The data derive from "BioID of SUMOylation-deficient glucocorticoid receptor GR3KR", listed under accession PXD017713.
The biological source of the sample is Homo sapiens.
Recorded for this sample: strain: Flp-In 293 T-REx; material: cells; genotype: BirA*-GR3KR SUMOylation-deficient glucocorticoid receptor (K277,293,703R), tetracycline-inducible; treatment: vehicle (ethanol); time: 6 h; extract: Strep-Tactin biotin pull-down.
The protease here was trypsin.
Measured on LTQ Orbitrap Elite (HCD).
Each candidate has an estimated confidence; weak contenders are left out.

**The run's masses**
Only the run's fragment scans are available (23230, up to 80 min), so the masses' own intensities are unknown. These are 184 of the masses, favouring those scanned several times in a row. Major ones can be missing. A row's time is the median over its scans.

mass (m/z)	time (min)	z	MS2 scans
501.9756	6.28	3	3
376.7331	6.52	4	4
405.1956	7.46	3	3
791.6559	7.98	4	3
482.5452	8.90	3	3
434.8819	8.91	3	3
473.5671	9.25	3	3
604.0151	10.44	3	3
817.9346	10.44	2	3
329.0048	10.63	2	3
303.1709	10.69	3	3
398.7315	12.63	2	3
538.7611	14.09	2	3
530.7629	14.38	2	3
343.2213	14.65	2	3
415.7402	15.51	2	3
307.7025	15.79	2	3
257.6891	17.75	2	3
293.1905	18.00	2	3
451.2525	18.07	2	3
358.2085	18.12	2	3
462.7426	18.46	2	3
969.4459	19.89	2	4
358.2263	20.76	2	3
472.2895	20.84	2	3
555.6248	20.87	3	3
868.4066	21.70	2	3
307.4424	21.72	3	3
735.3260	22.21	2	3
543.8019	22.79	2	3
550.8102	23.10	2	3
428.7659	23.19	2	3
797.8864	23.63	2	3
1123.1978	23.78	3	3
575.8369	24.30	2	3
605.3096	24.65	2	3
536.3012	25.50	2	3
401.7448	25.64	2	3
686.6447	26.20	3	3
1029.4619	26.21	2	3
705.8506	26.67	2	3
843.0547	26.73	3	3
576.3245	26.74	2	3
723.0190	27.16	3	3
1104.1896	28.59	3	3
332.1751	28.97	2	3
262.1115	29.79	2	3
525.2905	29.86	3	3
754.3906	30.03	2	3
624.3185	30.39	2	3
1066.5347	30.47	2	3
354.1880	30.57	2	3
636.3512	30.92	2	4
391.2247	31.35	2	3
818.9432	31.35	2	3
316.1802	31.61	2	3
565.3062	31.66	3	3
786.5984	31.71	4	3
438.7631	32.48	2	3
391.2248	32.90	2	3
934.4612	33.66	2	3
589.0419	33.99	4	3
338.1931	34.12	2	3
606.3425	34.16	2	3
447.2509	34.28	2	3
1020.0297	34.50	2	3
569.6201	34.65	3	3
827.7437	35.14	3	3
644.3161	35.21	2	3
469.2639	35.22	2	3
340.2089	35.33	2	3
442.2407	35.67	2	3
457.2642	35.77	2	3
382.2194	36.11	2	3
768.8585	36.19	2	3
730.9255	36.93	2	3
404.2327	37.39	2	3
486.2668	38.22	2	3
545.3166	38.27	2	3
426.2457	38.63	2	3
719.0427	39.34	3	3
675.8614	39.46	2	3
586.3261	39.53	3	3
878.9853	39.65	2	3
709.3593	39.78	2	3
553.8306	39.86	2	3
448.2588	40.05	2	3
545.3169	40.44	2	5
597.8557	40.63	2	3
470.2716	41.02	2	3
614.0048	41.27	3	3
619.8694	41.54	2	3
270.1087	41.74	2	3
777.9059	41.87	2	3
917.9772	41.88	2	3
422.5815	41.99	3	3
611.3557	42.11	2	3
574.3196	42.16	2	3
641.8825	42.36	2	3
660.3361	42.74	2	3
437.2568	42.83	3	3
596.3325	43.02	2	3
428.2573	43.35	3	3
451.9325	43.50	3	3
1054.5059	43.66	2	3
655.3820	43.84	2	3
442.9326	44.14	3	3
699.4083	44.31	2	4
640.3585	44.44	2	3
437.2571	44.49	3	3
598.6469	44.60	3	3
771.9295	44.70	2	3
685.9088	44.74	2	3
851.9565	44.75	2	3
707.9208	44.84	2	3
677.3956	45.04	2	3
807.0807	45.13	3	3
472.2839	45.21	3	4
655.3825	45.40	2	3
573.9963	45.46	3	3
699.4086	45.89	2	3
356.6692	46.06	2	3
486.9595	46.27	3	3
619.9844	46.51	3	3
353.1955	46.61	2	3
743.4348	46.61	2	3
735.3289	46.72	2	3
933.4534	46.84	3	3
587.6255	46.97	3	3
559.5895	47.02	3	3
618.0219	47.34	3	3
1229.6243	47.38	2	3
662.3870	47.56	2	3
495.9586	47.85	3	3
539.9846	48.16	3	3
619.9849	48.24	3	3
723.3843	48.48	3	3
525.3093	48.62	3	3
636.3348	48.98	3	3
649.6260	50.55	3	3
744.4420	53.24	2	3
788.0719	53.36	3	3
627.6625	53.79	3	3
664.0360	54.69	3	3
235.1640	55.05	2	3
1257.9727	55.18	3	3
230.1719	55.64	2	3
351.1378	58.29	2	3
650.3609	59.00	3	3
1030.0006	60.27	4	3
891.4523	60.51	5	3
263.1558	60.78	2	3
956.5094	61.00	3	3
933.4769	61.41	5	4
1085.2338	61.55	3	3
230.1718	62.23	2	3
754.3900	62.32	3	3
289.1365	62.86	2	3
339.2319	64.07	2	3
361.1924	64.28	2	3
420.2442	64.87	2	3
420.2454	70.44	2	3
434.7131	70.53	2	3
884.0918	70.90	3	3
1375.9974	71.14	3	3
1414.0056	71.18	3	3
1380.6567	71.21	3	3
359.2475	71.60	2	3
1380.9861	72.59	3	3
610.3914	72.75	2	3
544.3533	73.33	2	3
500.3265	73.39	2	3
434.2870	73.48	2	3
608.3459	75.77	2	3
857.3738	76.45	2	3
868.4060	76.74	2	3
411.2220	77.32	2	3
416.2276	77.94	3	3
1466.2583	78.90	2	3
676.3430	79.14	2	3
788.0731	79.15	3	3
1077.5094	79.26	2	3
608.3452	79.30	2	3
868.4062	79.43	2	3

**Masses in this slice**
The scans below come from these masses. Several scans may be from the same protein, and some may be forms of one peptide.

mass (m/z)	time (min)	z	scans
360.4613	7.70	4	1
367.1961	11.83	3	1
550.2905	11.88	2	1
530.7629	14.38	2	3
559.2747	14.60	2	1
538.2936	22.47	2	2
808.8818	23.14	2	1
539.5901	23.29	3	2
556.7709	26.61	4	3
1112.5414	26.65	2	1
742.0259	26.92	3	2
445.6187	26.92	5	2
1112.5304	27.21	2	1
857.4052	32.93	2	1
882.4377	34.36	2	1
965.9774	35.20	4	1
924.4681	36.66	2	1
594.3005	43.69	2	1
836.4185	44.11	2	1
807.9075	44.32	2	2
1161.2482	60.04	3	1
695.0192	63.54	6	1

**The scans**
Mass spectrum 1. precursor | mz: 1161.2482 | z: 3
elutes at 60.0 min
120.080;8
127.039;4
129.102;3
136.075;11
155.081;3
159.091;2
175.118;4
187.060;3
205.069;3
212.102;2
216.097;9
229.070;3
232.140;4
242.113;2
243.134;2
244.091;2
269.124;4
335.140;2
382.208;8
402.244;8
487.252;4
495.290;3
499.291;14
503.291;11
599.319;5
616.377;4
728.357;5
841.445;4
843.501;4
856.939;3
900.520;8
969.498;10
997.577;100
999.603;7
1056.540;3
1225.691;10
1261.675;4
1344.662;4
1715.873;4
Possible peptides:
  PGSPFLELSQFAGYQLYDNEEVPGGGIITGIGR, probable, 90%
Fragment ions:
120.08 Imm-F
136.08 Imm-Y
155.08 b2
175.12 y1
212.10 int. PGG
216.10 int. SQ
232.14 y2
242.11 b3
243.13 int. LE
244.09 int. NE
269.12 int. PGGG
382.21 int. PGGGI
402.24 y4
487.25 int. PFLE
495.29 int. PGGGII
499.29 y11²⁺
503.29 y5
599.32 b6
616.38 y6
728.36 b7
841.45 b8
843.50 y9
900.52 y10
997.58 y11
1056.54 b10
1225.69 y13

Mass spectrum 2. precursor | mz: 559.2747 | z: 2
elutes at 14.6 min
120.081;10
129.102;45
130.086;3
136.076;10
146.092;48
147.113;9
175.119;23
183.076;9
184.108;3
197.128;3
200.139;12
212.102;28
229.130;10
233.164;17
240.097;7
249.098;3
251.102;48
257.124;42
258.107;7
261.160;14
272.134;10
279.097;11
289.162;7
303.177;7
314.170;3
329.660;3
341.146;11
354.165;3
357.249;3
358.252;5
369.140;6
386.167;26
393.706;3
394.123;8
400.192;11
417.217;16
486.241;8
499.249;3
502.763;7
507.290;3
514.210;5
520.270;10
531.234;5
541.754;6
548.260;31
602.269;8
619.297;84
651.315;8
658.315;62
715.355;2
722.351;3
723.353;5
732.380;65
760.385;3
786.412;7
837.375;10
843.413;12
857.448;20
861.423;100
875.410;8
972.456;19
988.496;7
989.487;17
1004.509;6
Possible peptides:
  [Carbamidomethyl]-AQEIAMQNR, probable, 85%
  other, unlikely, 15%
Fragment ions:
175.12 y1
229.13 a2
240.10 b2-NH3
257.12 b2
258.11 int. QE
272.13 y2-NH3
289.16 y2
314.17 int. EIA
369.14 b3-NH3
386.17 b3
400.19 y3-NH3
417.22 y3
486.24 y8-H2O²⁺
499.25 b4
531.23 y4-NH3
548.26 y4
602.27 y5-NH3
619.30 y5
715.36 y6-NH3
732.38 y6
843.41 y7-H2O
861.42 y7
972.46 y8-NH3
989.49 y8

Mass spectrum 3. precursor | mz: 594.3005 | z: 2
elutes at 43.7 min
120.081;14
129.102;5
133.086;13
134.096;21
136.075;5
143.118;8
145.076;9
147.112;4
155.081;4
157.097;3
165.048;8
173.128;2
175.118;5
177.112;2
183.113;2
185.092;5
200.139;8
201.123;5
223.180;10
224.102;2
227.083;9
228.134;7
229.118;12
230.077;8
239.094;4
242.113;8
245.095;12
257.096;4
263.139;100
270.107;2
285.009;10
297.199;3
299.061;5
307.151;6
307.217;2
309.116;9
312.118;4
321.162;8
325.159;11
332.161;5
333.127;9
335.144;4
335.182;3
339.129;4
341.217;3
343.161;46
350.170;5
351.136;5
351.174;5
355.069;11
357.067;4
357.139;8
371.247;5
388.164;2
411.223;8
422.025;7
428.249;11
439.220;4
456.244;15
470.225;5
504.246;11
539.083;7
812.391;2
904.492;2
Possible peptides:
  IDNLIDPGSPF, confident, 99%
Fragment ions:
120.08 Imm-F
201.12 a2
224.10 int. PGS-H2O
229.12 b2
242.11 int. PGS
263.14 y2
270.11 int. DPG
332.16 y3-H2O
341.22 int. NLI
343.16 b3
350.17 y3
357.14 int. DPGS
428.25 a4
439.22 b4-NH3
456.24 b4
504.25 y5

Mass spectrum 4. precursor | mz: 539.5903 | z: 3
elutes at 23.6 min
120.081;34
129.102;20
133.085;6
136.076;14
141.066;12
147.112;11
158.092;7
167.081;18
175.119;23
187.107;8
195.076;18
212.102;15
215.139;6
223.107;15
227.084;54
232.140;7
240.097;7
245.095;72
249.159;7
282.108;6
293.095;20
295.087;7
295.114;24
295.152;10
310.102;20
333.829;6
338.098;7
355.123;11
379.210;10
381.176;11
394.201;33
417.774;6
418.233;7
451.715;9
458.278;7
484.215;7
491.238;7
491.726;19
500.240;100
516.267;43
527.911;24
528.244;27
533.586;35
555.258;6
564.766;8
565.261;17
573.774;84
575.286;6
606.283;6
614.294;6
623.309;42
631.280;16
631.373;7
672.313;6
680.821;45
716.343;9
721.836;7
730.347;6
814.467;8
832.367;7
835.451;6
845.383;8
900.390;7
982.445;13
Possible peptides:
  [Carbamidomethyl]-QADVFPDRDHFGR, likely, 75%
  other, unlikely, 25%
Fragment ions:
120.08 Imm-F
158.09 a1
175.12 y1
232.14 y2
240.10 b2-NH3
355.12 b3-NH3
379.21 y3
394.20 y6²⁺
451.72 y7²⁺
484.22 int. PDRD
491.24 y8-H2O²⁺
491.73 y8-NH3²⁺
500.24 y8²⁺
516.27 y4
533.59 precursor-H2O³⁺
564.77 y9-H2O²⁺
565.26 y9-NH3²⁺
573.77 y9²⁺
623.31 y10²⁺
672.31 y11-NH3²⁺
680.82 y11²⁺
716.34 y12²⁺
982.45 y8-NH3

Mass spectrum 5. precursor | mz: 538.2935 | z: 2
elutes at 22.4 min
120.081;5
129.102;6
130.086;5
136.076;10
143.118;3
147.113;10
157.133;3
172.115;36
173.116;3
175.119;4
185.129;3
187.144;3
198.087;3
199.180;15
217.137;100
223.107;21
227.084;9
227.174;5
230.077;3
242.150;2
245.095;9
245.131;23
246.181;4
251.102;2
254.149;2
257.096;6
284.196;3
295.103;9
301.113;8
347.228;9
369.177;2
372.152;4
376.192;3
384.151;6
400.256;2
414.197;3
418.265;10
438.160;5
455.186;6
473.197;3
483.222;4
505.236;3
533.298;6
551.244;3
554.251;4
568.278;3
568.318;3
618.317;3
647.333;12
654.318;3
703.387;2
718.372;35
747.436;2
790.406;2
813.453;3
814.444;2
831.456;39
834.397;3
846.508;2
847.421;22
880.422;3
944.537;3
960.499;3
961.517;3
Possible peptides:
  MIIANDATVK, confident, 99%
Fragment ions:
129.10 y1-H2O
130.09 y1-NH3
147.11 y1
157.13 int. IA-CO
185.13 int. IA
199.18 int. II-CO
217.14 a2
227.17 int. II
230.08 int. ND
245.13 b2
246.18 y2
301.11 int. AND
347.23 y3
372.15 int. ANDA
400.26 y4-H2O
414.20 int. IAND
418.27 y4
647.33 y6
718.37 y7
831.46 y8
944.54 y9

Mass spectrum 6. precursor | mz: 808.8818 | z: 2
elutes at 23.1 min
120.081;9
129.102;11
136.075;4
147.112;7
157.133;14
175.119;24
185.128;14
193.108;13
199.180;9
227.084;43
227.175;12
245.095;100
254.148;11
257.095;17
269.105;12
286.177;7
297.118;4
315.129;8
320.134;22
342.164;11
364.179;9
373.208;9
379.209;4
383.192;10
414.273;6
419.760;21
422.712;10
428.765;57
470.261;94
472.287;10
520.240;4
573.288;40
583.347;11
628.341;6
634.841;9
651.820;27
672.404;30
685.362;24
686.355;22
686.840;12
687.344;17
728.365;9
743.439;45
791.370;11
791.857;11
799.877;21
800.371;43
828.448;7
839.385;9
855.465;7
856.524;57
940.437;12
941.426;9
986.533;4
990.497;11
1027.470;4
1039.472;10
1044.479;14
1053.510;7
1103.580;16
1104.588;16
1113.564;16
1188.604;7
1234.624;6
Possible peptides:
  QADVFPDRDH[Carbamidomethyl]FGR, possible, 40%
  other, possible, 60%
Fragment ions:
120.08 Imm-F
175.12 y1
297.12 b3-H2O
315.13 b3
379.21 y3
422.71 y6²⁺
520.24 y8-NH3²⁺
573.29 y4
651.82 y10²⁺
799.88 precursor-H2O²⁺
800.37 precursor-NH3²⁺
941.43 y7-H2O
1039.47 y8-NH3
1044.48 b9

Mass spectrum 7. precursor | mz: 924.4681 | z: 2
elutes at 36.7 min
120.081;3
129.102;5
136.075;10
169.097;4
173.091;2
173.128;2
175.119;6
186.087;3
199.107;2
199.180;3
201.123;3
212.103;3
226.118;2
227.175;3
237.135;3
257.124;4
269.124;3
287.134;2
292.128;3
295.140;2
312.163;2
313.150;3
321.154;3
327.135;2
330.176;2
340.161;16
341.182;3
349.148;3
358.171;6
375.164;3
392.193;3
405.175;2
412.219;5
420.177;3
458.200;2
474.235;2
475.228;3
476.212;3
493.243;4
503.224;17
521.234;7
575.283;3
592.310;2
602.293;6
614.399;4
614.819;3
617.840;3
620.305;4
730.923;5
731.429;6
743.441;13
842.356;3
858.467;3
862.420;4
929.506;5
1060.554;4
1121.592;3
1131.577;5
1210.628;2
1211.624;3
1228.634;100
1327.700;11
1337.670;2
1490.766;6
Possible peptides:
  TAGGAYVPAMADENIIVR, confident, 99%
Fragment ions:
136.08 Imm-Y
169.10 int. PA
173.09 b2
175.12 y1
186.09 int. AGG
199.18 int. II-CO
212.10 b3-H2O
227.18 int. II
257.12 int. AGGA
269.12 b4-H2O
287.13 b4
292.13 int. GAY
330.18 a5
340.16 b5-H2O
349.15 int. GGAY
358.17 b5
493.24 a6
503.22 b6-H2O
521.23 b6
592.31 a7
602.29 b7-H2O
614.40 y5
614.82 y11²⁺
620.31 b7
743.44 y6
858.47 y7
929.51 y8
1060.55 y9
1131.58 y10
1210.63 y11-H2O
1211.62 y11-H2O iso1
1228.63 y11
1327.70 y12
1490.77 y13

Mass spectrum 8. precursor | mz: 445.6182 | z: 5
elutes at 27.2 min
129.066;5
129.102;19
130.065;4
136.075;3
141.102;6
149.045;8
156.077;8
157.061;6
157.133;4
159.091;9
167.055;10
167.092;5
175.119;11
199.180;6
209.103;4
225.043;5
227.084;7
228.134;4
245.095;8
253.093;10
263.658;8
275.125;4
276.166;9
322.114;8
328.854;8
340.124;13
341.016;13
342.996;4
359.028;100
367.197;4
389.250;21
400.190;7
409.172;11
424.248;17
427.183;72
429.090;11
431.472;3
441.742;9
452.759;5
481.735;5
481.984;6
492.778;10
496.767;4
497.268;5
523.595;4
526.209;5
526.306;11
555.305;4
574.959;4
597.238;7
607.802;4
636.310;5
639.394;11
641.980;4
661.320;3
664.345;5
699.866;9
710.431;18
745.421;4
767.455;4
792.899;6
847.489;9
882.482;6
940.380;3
Possible peptides:
  SGVSDH[Carbamidomethyl]WALDDHHALHLTR, unlikely, 35%
  [Carbamidomethyl]-SGVSDHWALDDHHALHLTR, unlikely, 30%
  other, unlikely, 35%
Fragment ions, taking the likeliest candidate:
159.09 Imm-W
175.12 y1
263.66 y4²⁺
276.17 y2
328.85 y8³⁺
367.20 y9³⁺
389.25 y3
424.25 y7²⁺
492.78 y8²⁺
526.31 y4
607.80 y10²⁺
639.39 y5
664.35 y11²⁺
699.87 y12²⁺
710.43 y6
792.90 y13²⁺
847.49 y7

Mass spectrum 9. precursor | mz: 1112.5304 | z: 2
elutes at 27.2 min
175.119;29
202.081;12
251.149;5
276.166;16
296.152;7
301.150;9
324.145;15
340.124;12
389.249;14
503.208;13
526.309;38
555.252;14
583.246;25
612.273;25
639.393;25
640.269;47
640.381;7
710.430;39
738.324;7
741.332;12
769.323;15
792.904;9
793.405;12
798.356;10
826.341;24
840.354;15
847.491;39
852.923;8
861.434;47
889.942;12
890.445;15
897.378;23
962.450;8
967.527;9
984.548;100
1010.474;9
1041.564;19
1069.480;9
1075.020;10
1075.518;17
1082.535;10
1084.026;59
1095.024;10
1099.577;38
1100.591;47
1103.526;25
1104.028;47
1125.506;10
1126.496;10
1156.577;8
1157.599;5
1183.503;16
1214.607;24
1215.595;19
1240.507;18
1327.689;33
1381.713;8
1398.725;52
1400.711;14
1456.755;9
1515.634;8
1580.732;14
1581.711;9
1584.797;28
Possible peptides:
  [Carbamidomethyl]-SGVSDHWALDDHHALHLTR, likely, 65%
  other, unlikely, 35%
Fragment ions:
175.12 y1
202.08 b2
251.15 int. LH
276.17 y2
296.15 int. HW-CO
301.15 b3
324.15 int. HW
340.12 int. SDH
389.25 y3
503.21 b5
526.31 y4
612.27 a6
639.39 y5
640.27 b6
710.43 y6
792.90 y13²⁺
793.41 y13²⁺ iso1
798.36 a7
826.34 b7
847.49 y7
852.92 y14-NH3²⁺
861.43 y14²⁺
897.38 b8
962.45 y16²⁺
967.53 y8-NH3
984.55 y8
1010.47 b9
1082.54 y9-NH3
1099.58 y9
1103.53 precursor-H2O²⁺
1104.03 precursor-NH3²⁺
1125.51 b10
1214.61 y10
1240.51 b11
1327.69 y11
1381.71 y12-NH3
1398.73 y12
1584.80 y13

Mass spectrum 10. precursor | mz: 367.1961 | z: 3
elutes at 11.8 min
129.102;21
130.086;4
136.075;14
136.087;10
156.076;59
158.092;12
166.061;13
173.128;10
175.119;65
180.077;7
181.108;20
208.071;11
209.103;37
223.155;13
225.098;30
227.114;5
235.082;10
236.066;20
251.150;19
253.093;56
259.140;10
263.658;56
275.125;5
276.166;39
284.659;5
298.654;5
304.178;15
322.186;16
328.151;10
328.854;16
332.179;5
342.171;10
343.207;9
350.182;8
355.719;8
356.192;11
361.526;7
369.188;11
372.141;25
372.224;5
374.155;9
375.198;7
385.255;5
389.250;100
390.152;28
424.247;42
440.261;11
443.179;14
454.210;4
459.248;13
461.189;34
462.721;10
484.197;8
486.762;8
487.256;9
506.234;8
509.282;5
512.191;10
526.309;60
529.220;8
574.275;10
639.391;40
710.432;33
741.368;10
Possible peptides:
  DHHALHLTR, confident, 99%
Fragment ions:
158.09 y1-NH3
175.12 y1
181.11 int. HA-CO
209.10 int. HA
223.16 int. LH-CO
225.10 a2
235.08 b2-H2O
251.15 int. LH
253.09 b2
259.14 y2-NH3
263.66 y4²⁺
275.13 int. HH
276.17 y2
322.19 int. HAL
328.85 y8³⁺
355.72 y6²⁺
372.14 b3-H2O
372.22 y3-NH3
389.25 y3
390.15 b3
424.25 y7²⁺
443.18 b4-H2O
459.25 int. HHAL
461.19 b4
509.28 y4-NH3
526.31 y4
574.28 b5
639.39 y5
710.43 y6

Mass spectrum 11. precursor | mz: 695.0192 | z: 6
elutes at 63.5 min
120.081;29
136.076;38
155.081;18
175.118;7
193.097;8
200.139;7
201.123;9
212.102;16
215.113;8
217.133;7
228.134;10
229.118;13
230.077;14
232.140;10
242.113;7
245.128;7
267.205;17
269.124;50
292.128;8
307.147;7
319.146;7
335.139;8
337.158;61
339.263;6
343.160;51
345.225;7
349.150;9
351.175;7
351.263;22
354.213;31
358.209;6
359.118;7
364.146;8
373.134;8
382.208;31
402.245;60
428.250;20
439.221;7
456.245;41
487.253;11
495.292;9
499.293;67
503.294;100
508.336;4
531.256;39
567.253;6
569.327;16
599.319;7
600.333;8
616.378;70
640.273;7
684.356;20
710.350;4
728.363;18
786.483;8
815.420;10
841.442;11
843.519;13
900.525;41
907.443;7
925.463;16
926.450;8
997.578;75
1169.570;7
Compared with scan 1, this peptide measures about 683.35 Da heavier. The peaks in common include scan 1's y1, y2, y4, y5, y6, y10, y11 and y11²⁺. Moved by the same mass: scan 1's b3 to 925.46 (b9 here).
Possible peptides:
  IDNLIDPGSPFLELSQFAGYQLYDNEEVPGGGIITGIGR, probable, 90%
Fragment ions:
120.08 Imm-F
136.08 Imm-Y
155.08 int. PG
175.12 y1
200.14 int. NL-CO
201.12 a2
212.10 int. PGG
215.11 y2-NH3
217.13 int. PF-CO
228.13 int. NL
229.12 b2
230.08 int. DN
232.14 y2
242.11 int. PGS
245.13 int. PF
269.12 int. PGGG
292.13 int. YQ
343.16 b3
345.23 y3
349.15 int. GYQ
359.12 int. DNE
373.13 int. NEE
382.21 int. PGGGI
402.25 y4
428.25 a4
439.22 b4-NH3
456.25 b4
487.25 int. PFLE
495.29 int. PGGGII
499.29 y11²⁺
503.29 y5
569.33 b5
599.32 int. PGSPFL
616.38 y6
684.36 b6
786.48 y8
900.53 y10
907.44 b9-H2O
925.46 b9
997.58 y11

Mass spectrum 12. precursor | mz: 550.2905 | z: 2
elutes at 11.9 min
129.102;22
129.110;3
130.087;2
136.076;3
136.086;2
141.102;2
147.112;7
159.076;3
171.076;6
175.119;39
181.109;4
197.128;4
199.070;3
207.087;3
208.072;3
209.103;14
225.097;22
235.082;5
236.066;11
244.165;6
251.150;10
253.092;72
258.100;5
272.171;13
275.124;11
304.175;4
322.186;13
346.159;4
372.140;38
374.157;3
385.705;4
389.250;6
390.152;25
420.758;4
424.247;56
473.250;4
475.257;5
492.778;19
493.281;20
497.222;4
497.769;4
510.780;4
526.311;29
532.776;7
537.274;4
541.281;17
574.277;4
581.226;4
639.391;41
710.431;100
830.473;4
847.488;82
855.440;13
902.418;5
The same neutral mass as scan 10, in a different charge state and at about the same time. The peaks in common include scan 10's b3, b5, y1, y3, y4, y5, y6 and y7²⁺.
Possible peptides:
  DHHALHLTR, confident, 99%
Fragment ions:
175.12 y1
181.11 int. HA-CO
209.10 int. HA
225.10 a2
235.08 b2-H2O
251.15 int. LH
253.09 b2
275.12 int. HH
322.19 int. HAL
346.16 int. HHA
372.14 b3-H2O
389.25 y3
390.15 b3
424.25 y7²⁺
492.78 y8²⁺
493.28 y8²⁺ iso1
526.31 y4
541.28 precursor-H2O²⁺
574.28 b5
639.39 y5
710.43 y6
847.49 y7

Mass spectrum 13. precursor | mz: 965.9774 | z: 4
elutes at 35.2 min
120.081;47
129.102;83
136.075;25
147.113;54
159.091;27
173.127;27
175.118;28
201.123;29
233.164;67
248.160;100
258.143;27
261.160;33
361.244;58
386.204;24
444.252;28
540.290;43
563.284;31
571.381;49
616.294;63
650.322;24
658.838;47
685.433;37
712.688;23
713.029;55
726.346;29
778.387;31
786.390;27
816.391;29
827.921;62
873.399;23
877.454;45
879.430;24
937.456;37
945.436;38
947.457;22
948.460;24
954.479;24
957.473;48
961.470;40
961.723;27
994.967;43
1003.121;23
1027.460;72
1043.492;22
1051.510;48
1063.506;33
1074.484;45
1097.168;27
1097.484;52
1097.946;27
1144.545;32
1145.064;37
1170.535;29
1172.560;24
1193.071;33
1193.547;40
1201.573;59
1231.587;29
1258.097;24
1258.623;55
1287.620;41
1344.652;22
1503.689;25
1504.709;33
Possible peptides: none found

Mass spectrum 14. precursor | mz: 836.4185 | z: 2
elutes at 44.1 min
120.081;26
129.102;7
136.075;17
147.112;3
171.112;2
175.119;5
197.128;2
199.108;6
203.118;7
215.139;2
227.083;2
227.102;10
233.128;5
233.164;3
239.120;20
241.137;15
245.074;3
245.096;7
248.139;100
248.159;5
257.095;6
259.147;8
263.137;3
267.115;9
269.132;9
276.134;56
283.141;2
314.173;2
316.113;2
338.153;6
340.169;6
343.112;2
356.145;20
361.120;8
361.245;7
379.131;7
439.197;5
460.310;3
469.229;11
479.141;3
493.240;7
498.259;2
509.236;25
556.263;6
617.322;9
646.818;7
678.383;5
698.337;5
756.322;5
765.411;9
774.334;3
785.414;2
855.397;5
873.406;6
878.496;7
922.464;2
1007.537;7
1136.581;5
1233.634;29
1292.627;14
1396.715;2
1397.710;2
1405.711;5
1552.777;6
Possible peptides:
  [Carbamidomethyl]-AFYPEEISSMVLTK, likely, 70%
  other, unlikely, 30%
Fragment ions:
120.08 Imm-F
129.10 y1-H2O
136.08 Imm-Y
147.11 y1
197.13 int. LT-H2O
199.11 int. PE-CO
215.14 int. LT
227.10 int. PE
248.14 a2
248.16 y2
276.13 b2
356.15 int. PEE
361.25 y3
439.20 b3
460.31 y4
469.23 int. PEEI
556.26 int. PEEIS
617.32 y11²⁺
678.38 y6
765.41 y7
878.50 y8
1007.54 y9
1136.58 y10
1233.63 y11
1396.72 y12
1397.71 y12 iso1

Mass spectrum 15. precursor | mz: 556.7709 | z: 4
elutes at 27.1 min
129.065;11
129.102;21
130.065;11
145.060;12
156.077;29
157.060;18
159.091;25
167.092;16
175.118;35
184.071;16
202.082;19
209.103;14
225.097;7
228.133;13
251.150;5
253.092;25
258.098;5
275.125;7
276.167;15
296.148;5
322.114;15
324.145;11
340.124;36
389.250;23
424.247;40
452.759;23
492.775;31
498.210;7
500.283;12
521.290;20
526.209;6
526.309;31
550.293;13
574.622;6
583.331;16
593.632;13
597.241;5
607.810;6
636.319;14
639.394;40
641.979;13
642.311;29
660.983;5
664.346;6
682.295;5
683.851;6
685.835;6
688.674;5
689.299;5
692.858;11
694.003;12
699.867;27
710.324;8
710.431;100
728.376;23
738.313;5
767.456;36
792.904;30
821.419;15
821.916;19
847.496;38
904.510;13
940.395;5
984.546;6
Relative to scan 10, this peptide measures about 1124.49 Da heavier. The peaks in common include that scan's y1, y2, y3, y4, y5, y6 and y7²⁺.
Possible peptides:
  [Carbamidomethyl]-SGVSDHWALDDHHALHLTR, probable, 85%
  other, unlikely, 15%
Fragment ions:
145.06 b1
159.09 Imm-W
175.12 y1
184.07 b2-H2O
202.08 b2
209.10 int. HA
225.10 int. DH-CO
251.15 int. LH
253.09 int. DH
275.13 int. HH
276.17 y2
296.15 int. HW-CO
322.11 int. SDH-H2O
324.15 int. HW
340.12 int. SDH
389.25 y3
424.25 y7²⁺
492.78 y8²⁺
526.31 y4
550.29 y9²⁺
574.62 y14³⁺
607.81 y10²⁺
639.39 y5
641.98 y16³⁺
642.31 y16³⁺ iso1
664.35 y11²⁺
689.30 b12²⁺
694.00 y18³⁺
699.87 y12²⁺
710.43 y6
792.90 y13²⁺
847.50 y7
984.55 y8

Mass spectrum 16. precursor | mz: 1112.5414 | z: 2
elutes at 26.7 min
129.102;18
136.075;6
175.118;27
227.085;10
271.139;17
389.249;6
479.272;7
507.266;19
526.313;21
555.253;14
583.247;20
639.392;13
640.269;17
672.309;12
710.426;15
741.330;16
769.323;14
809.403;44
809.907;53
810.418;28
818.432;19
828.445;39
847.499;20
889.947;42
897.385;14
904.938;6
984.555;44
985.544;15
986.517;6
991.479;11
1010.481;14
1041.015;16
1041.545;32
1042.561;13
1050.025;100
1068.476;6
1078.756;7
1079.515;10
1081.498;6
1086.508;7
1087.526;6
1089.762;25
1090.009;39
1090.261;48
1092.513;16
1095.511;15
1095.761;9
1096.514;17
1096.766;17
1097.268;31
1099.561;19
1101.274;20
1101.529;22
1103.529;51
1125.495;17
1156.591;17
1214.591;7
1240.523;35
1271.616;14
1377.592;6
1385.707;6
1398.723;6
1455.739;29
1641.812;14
Possible peptides: not identified

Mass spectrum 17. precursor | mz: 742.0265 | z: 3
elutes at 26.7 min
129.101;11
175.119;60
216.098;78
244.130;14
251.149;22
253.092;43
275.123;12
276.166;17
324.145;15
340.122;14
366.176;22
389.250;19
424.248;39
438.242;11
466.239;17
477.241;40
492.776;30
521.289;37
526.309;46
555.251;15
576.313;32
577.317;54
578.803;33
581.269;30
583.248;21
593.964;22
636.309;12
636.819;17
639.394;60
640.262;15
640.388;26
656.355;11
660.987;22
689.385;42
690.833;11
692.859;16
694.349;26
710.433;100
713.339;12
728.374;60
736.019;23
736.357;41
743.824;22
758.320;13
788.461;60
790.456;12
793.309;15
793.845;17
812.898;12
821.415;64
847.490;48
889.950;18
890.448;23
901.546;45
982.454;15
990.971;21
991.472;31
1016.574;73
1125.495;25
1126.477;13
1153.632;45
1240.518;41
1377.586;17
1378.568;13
Possible peptides:
  SGVSDHWALDDH[Carbamidomethyl]HALHLTR, possible, 45%
  SGVSDHWALDD[Carbamidomethyl]HHALHLTR, unlikely, 20%
  SGVSDHWALD[Carbamidomethyl]DHHALHLTR, unlikely, 10%
  other, unlikely, 25%
Fragment ions, taking the likeliest candidate:
175.12 y1
244.13 b3
251.15 int. LH
253.09 int. DH
276.17 y2
324.15 int. HW
389.25 y3
424.25 y7²⁺
521.29 y8²⁺
526.31 y4
555.25 a6
578.80 y9²⁺
583.25 b6
636.31 y10²⁺
639.39 y5
660.99 y16³⁺
692.86 y11²⁺
710.43 y6
728.37 y12²⁺
736.02 precursor-H2O³⁺
736.36 precursor-NH3³⁺
812.90 y13-NH3²⁺
821.42 y13²⁺
847.49 y7
889.95 y14²⁺
890.45 y14²⁺ iso1
982.45 y16-NH3²⁺
990.97 y16²⁺
991.47 y16²⁺ iso1
1377.59 b12

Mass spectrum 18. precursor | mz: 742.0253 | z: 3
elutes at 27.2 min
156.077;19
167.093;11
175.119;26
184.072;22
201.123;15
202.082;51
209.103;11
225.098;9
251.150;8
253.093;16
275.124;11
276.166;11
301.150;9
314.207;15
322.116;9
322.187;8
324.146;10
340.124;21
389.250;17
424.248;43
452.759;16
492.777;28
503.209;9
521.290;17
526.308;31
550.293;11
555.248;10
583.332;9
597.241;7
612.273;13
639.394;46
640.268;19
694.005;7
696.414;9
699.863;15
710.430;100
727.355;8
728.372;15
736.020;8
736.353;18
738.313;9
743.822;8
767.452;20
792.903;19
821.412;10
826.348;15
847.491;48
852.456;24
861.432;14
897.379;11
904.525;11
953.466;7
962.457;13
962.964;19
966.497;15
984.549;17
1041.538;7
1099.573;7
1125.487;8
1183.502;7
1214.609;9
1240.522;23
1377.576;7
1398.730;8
Same neutral mass as scan 15, in a different charge state and at about the same time. Shared peaks include that scan's y7, y7²⁺, y8, y8²⁺, y9²⁺, y12²⁺, y13²⁺ and y18³⁺.
Possible peptides:
  [Carbamidomethyl]-SGVSDHWALDDHHALHLTR, likely, 75%
  other, unlikely, 25%
Fragment ions:
175.12 y1
184.07 b2-H2O
202.08 b2
209.10 int. HA
225.10 int. DH-CO
251.15 int. LH
253.09 int. DH
275.12 int. HH
276.17 y2
301.15 b3
322.12 int. SDH-H2O
322.19 int. HAL
324.15 int. HW
340.12 int. SDH
389.25 y3
424.25 y7²⁺
492.78 y8²⁺
503.21 b5
526.31 y4
550.29 y9²⁺
612.27 a6
639.39 y5
640.27 b6
694.01 y18³⁺
699.86 y12²⁺
710.43 y6
736.02 precursor-H2O³⁺
736.35 precursor-NH3³⁺
792.90 y13²⁺
826.35 b7
847.49 y7
861.43 y14²⁺
897.38 b8
962.46 y16²⁺
962.96 y16²⁺ iso1
984.55 y8
1099.57 y9
1125.49 b10
1214.61 y10
1240.52 b11
1377.58 b12
1398.73 y12

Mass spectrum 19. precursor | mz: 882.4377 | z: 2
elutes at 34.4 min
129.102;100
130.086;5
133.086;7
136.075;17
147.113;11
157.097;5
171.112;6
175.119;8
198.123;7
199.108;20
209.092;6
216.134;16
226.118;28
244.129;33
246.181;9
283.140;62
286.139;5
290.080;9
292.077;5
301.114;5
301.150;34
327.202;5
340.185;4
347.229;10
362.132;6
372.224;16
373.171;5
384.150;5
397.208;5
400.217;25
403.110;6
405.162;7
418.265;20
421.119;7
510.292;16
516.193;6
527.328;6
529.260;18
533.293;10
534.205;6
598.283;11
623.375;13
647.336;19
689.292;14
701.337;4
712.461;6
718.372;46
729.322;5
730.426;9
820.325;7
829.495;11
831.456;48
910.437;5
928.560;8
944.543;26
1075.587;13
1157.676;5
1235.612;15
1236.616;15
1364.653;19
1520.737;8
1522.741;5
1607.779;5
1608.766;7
Relative to scan 5, this peptide measures about 688.29 Da heavier. The peaks in common include that scan's y1, y2, y3, y4, y6, y7, y8 and y9.
Possible peptides:
  [Carbamidomethyl]-VSGVEC[Carbamidomethyl]MIIANDATVK, probable, 90%
Fragment ions:
129.10 a1
130.09 y1-NH3
147.11 y1
157.10 b1
216.13 a2
226.12 b2-H2O
244.13 b2
246.18 y2
283.14 b3-H2O
286.14 int. GVE
290.08 int. EC[Carbamidomethyl]
292.08 int. C[Carbamidomethyl]M
301.11 int. AND
301.15 b3
347.23 y3
372.22 a4
373.17 int. SGVE
400.22 b4
403.11 int. EC[Carbamidomethyl]M-H2O
405.16 int. C[Carbamidomethyl]MI
418.27 y4
421.12 int. EC[Carbamidomethyl]M
529.26 b5
533.29 y5
534.21 int. EC[Carbamidomethyl]MI
647.34 y6
689.29 b6
718.37 y7
820.33 b7
831.46 y8
944.54 y9
1075.59 y10
1235.61 y11
1236.62 y11 iso1
1364.65 y12
1520.74 y14
1607.78 y15

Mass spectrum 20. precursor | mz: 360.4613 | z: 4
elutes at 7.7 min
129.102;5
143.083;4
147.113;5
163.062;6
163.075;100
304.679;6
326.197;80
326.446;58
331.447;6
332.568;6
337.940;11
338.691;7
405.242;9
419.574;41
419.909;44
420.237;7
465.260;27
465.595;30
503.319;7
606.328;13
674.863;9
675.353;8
Possible peptides: none found

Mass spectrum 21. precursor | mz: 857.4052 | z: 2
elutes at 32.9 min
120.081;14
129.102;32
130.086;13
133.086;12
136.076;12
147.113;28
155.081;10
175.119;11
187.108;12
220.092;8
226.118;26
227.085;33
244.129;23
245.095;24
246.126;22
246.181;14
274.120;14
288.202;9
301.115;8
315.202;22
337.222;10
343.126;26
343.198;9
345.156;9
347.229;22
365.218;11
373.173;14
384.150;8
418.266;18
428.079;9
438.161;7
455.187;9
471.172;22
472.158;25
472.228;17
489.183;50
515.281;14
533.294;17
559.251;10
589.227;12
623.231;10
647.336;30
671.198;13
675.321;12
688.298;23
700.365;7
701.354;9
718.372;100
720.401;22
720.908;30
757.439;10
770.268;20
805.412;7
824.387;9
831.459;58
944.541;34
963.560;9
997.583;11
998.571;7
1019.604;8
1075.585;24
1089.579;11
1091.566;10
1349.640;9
Compared with scan 19, this peptide measures about 50.06 Da lighter. Shared peaks include scan 19's y2, y3, y4, y5, y6, y7, y8 and y9. Moved by the same mass: that scan's b7 to 770.27.
Possible peptides:
  VSGVEC[Trioxidation]M[Oxidation]IIANDATVK, probable, 90%
Fragment ions:
129.10 y1-H2O
130.09 y1-NH3
147.11 y1
187.11 b2
226.12 b3-H2O
244.13 b3
246.18 y2
301.12 int. AND
315.20 a4
343.20 b4
347.23 y3
373.17 int. SGVE
418.27 y4
428.08 int. EC[Trioxidation]M[Oxidation]
515.28 y5-H2O
533.29 y5
623.23 b6
647.34 y6
700.37 y7-H2O
718.37 y7
770.27 b7
831.46 y8
944.54 y9
1091.57 y10

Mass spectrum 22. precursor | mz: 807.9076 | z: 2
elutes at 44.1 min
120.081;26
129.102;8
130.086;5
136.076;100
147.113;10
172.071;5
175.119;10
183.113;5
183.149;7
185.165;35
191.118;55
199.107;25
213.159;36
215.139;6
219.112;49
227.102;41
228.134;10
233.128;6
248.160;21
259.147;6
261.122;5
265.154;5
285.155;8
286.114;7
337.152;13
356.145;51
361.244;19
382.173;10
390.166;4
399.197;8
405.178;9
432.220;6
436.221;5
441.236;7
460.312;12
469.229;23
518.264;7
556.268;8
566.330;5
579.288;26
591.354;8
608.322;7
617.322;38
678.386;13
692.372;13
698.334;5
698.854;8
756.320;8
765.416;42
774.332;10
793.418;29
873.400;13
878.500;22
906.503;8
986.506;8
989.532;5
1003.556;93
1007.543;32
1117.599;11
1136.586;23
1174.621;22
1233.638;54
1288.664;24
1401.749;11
Possible peptides:
  AFYPEEISSMVLTK, confident, 99%
Fragment ions:
120.08 Imm-F
129.10 y1-H2O
130.09 y1-NH3
136.08 Imm-Y
147.11 y1
191.12 a2
199.11 int. PE-CO
215.14 int. LT
219.11 b2
227.10 int. PE
233.13 int. YP-CO
248.16 y2
261.12 int. YP
356.15 int. PEE
361.24 y3
382.17 b3
390.17 int. YPE
405.18 int. SSMV
460.31 y4
469.23 int. PEEI
591.35 y5
608.32 y11-H2O²⁺
617.32 y11²⁺
678.39 y6
698.85 y12²⁺
765.42 y7
878.50 y8
989.53 y9-H2O
1007.54 y9
1136.59 y10
1233.64 y11
Probable second peptide in the scan: LVINGNPITIFQER [z=2] - y1 175.12, b2 213.16, y3 432.22, y4 579.29, y5 692.37, y6 793.42, y7 906.50, y8 1003.56, y9 1117.60, y10 1174.62, y11 1288.66, y12 1401.75

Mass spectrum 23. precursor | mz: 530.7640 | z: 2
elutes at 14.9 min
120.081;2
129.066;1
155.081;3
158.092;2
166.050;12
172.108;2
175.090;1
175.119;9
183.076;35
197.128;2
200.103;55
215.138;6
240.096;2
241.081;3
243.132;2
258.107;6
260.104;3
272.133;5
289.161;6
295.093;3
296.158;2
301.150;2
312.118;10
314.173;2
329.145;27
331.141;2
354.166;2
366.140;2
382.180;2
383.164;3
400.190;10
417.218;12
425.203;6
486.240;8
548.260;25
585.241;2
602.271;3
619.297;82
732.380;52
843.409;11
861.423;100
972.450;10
Against scan 2, this peptide measures about 57.02 Da lighter. Shared peaks include scan 2's y1, y2, y3, y4, y5, y6 and y7. Shifted by that mass: scan 2's b2 to 200.10, b3 to 329.15.
Possible peptides:
  AQEIAMQNR, confident, 99%
Fragment ions:
158.09 y1-NH3
172.11 a2
175.12 y1
183.08 b2-NH3
200.10 b2
215.14 int. EI-CO
240.10 int. QE-H2O
243.13 int. EI
258.11 int. QE
260.10 int. MQ
272.13 y2-NH3
289.16 y2
296.16 int. EIA-H2O
301.15 a3
312.12 b3-NH3
314.17 int. EIA
329.15 b3
331.14 int. AMQ
400.19 y3-NH3
417.22 y3
425.20 b4-NH3
486.24 y8-H2O²⁺
548.26 y4
602.27 y5-NH3
619.30 y5
732.38 y6
843.41 y7-H2O
861.42 y7
972.45 y8-NH3

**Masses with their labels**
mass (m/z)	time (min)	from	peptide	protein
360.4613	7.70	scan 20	not assigned	-
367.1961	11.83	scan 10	DHHALHLTR	MCCC2
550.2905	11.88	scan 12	DHHALHLTR	MCCC2
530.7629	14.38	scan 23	AQEIAMQNR	MCCC2
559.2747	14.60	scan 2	[Carbamidomethyl]-AQEIAMQNR	MCCC2
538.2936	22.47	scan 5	MIIANDATVK	MCCC2
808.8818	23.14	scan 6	QADVFPDRDH[Carbamidomethyl]FGR (only a guess)	MCCC2, if the peptide is right
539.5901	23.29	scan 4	[Carbamidomethyl]-QADVFPDRDHFGR (uncertain)	MCCC2, if the peptide is right
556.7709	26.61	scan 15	[Carbamidomethyl]-SGVSDHWALDDHHALHLTR	MCCC2
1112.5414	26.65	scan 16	not assigned	-
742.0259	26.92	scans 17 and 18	[Carbamidomethyl]-SGVSDHWALDDHHALHLTR (uncertain)	MCCC2, if the peptide is right
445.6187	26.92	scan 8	SGVSDH[Carbamidomethyl]WALDDHHALHLTR (only a guess)	MCCC2, if the peptide is right
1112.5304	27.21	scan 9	[Carbamidomethyl]-SGVSDHWALDDHHALHLTR (uncertain)	MCCC2, if the peptide is right
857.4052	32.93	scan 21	VSGVEC[Trioxidation]M[Oxidation]IIANDATVK	MCCC2
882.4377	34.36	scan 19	[Carbamidomethyl]-VSGVEC[Carbamidomethyl]MIIANDATVK	MCCC2
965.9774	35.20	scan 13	not assigned	-
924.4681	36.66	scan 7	TAGGAYVPAMADENIIVR	MCCC2
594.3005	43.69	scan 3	IDNLIDPGSPF	MCCC2
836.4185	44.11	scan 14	[Carbamidomethyl]-AFYPEEISSMVLTK (uncertain)	HSPA1A (or a close relative), if the peptide is right
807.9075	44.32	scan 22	AFYPEEISSMVLTK	HSPA1A (or a close relative)
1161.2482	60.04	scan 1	PGSPFLELSQFAGYQLYDNEEVPGGGIITGIGR	MCCC2
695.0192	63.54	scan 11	IDNLIDPGSPFLELSQFAGYQLYDNEEVPGGGIITGIGR	MCCC2

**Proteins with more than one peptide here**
- Scans 1, 2, 3, 5, 7, 10, 11, 12, 15, 19, 21 and 23: 9 peptides of Methylcrotonoyl-CoA carboxylase beta chain, mitochondrial (MCCC2, Q9HCC0). These scans cover residues 87-141, 156-164, 217-234 and 270-288 of its 563 residues. Scans 4, 6, 8, 9, 17 and 18 may belong here too.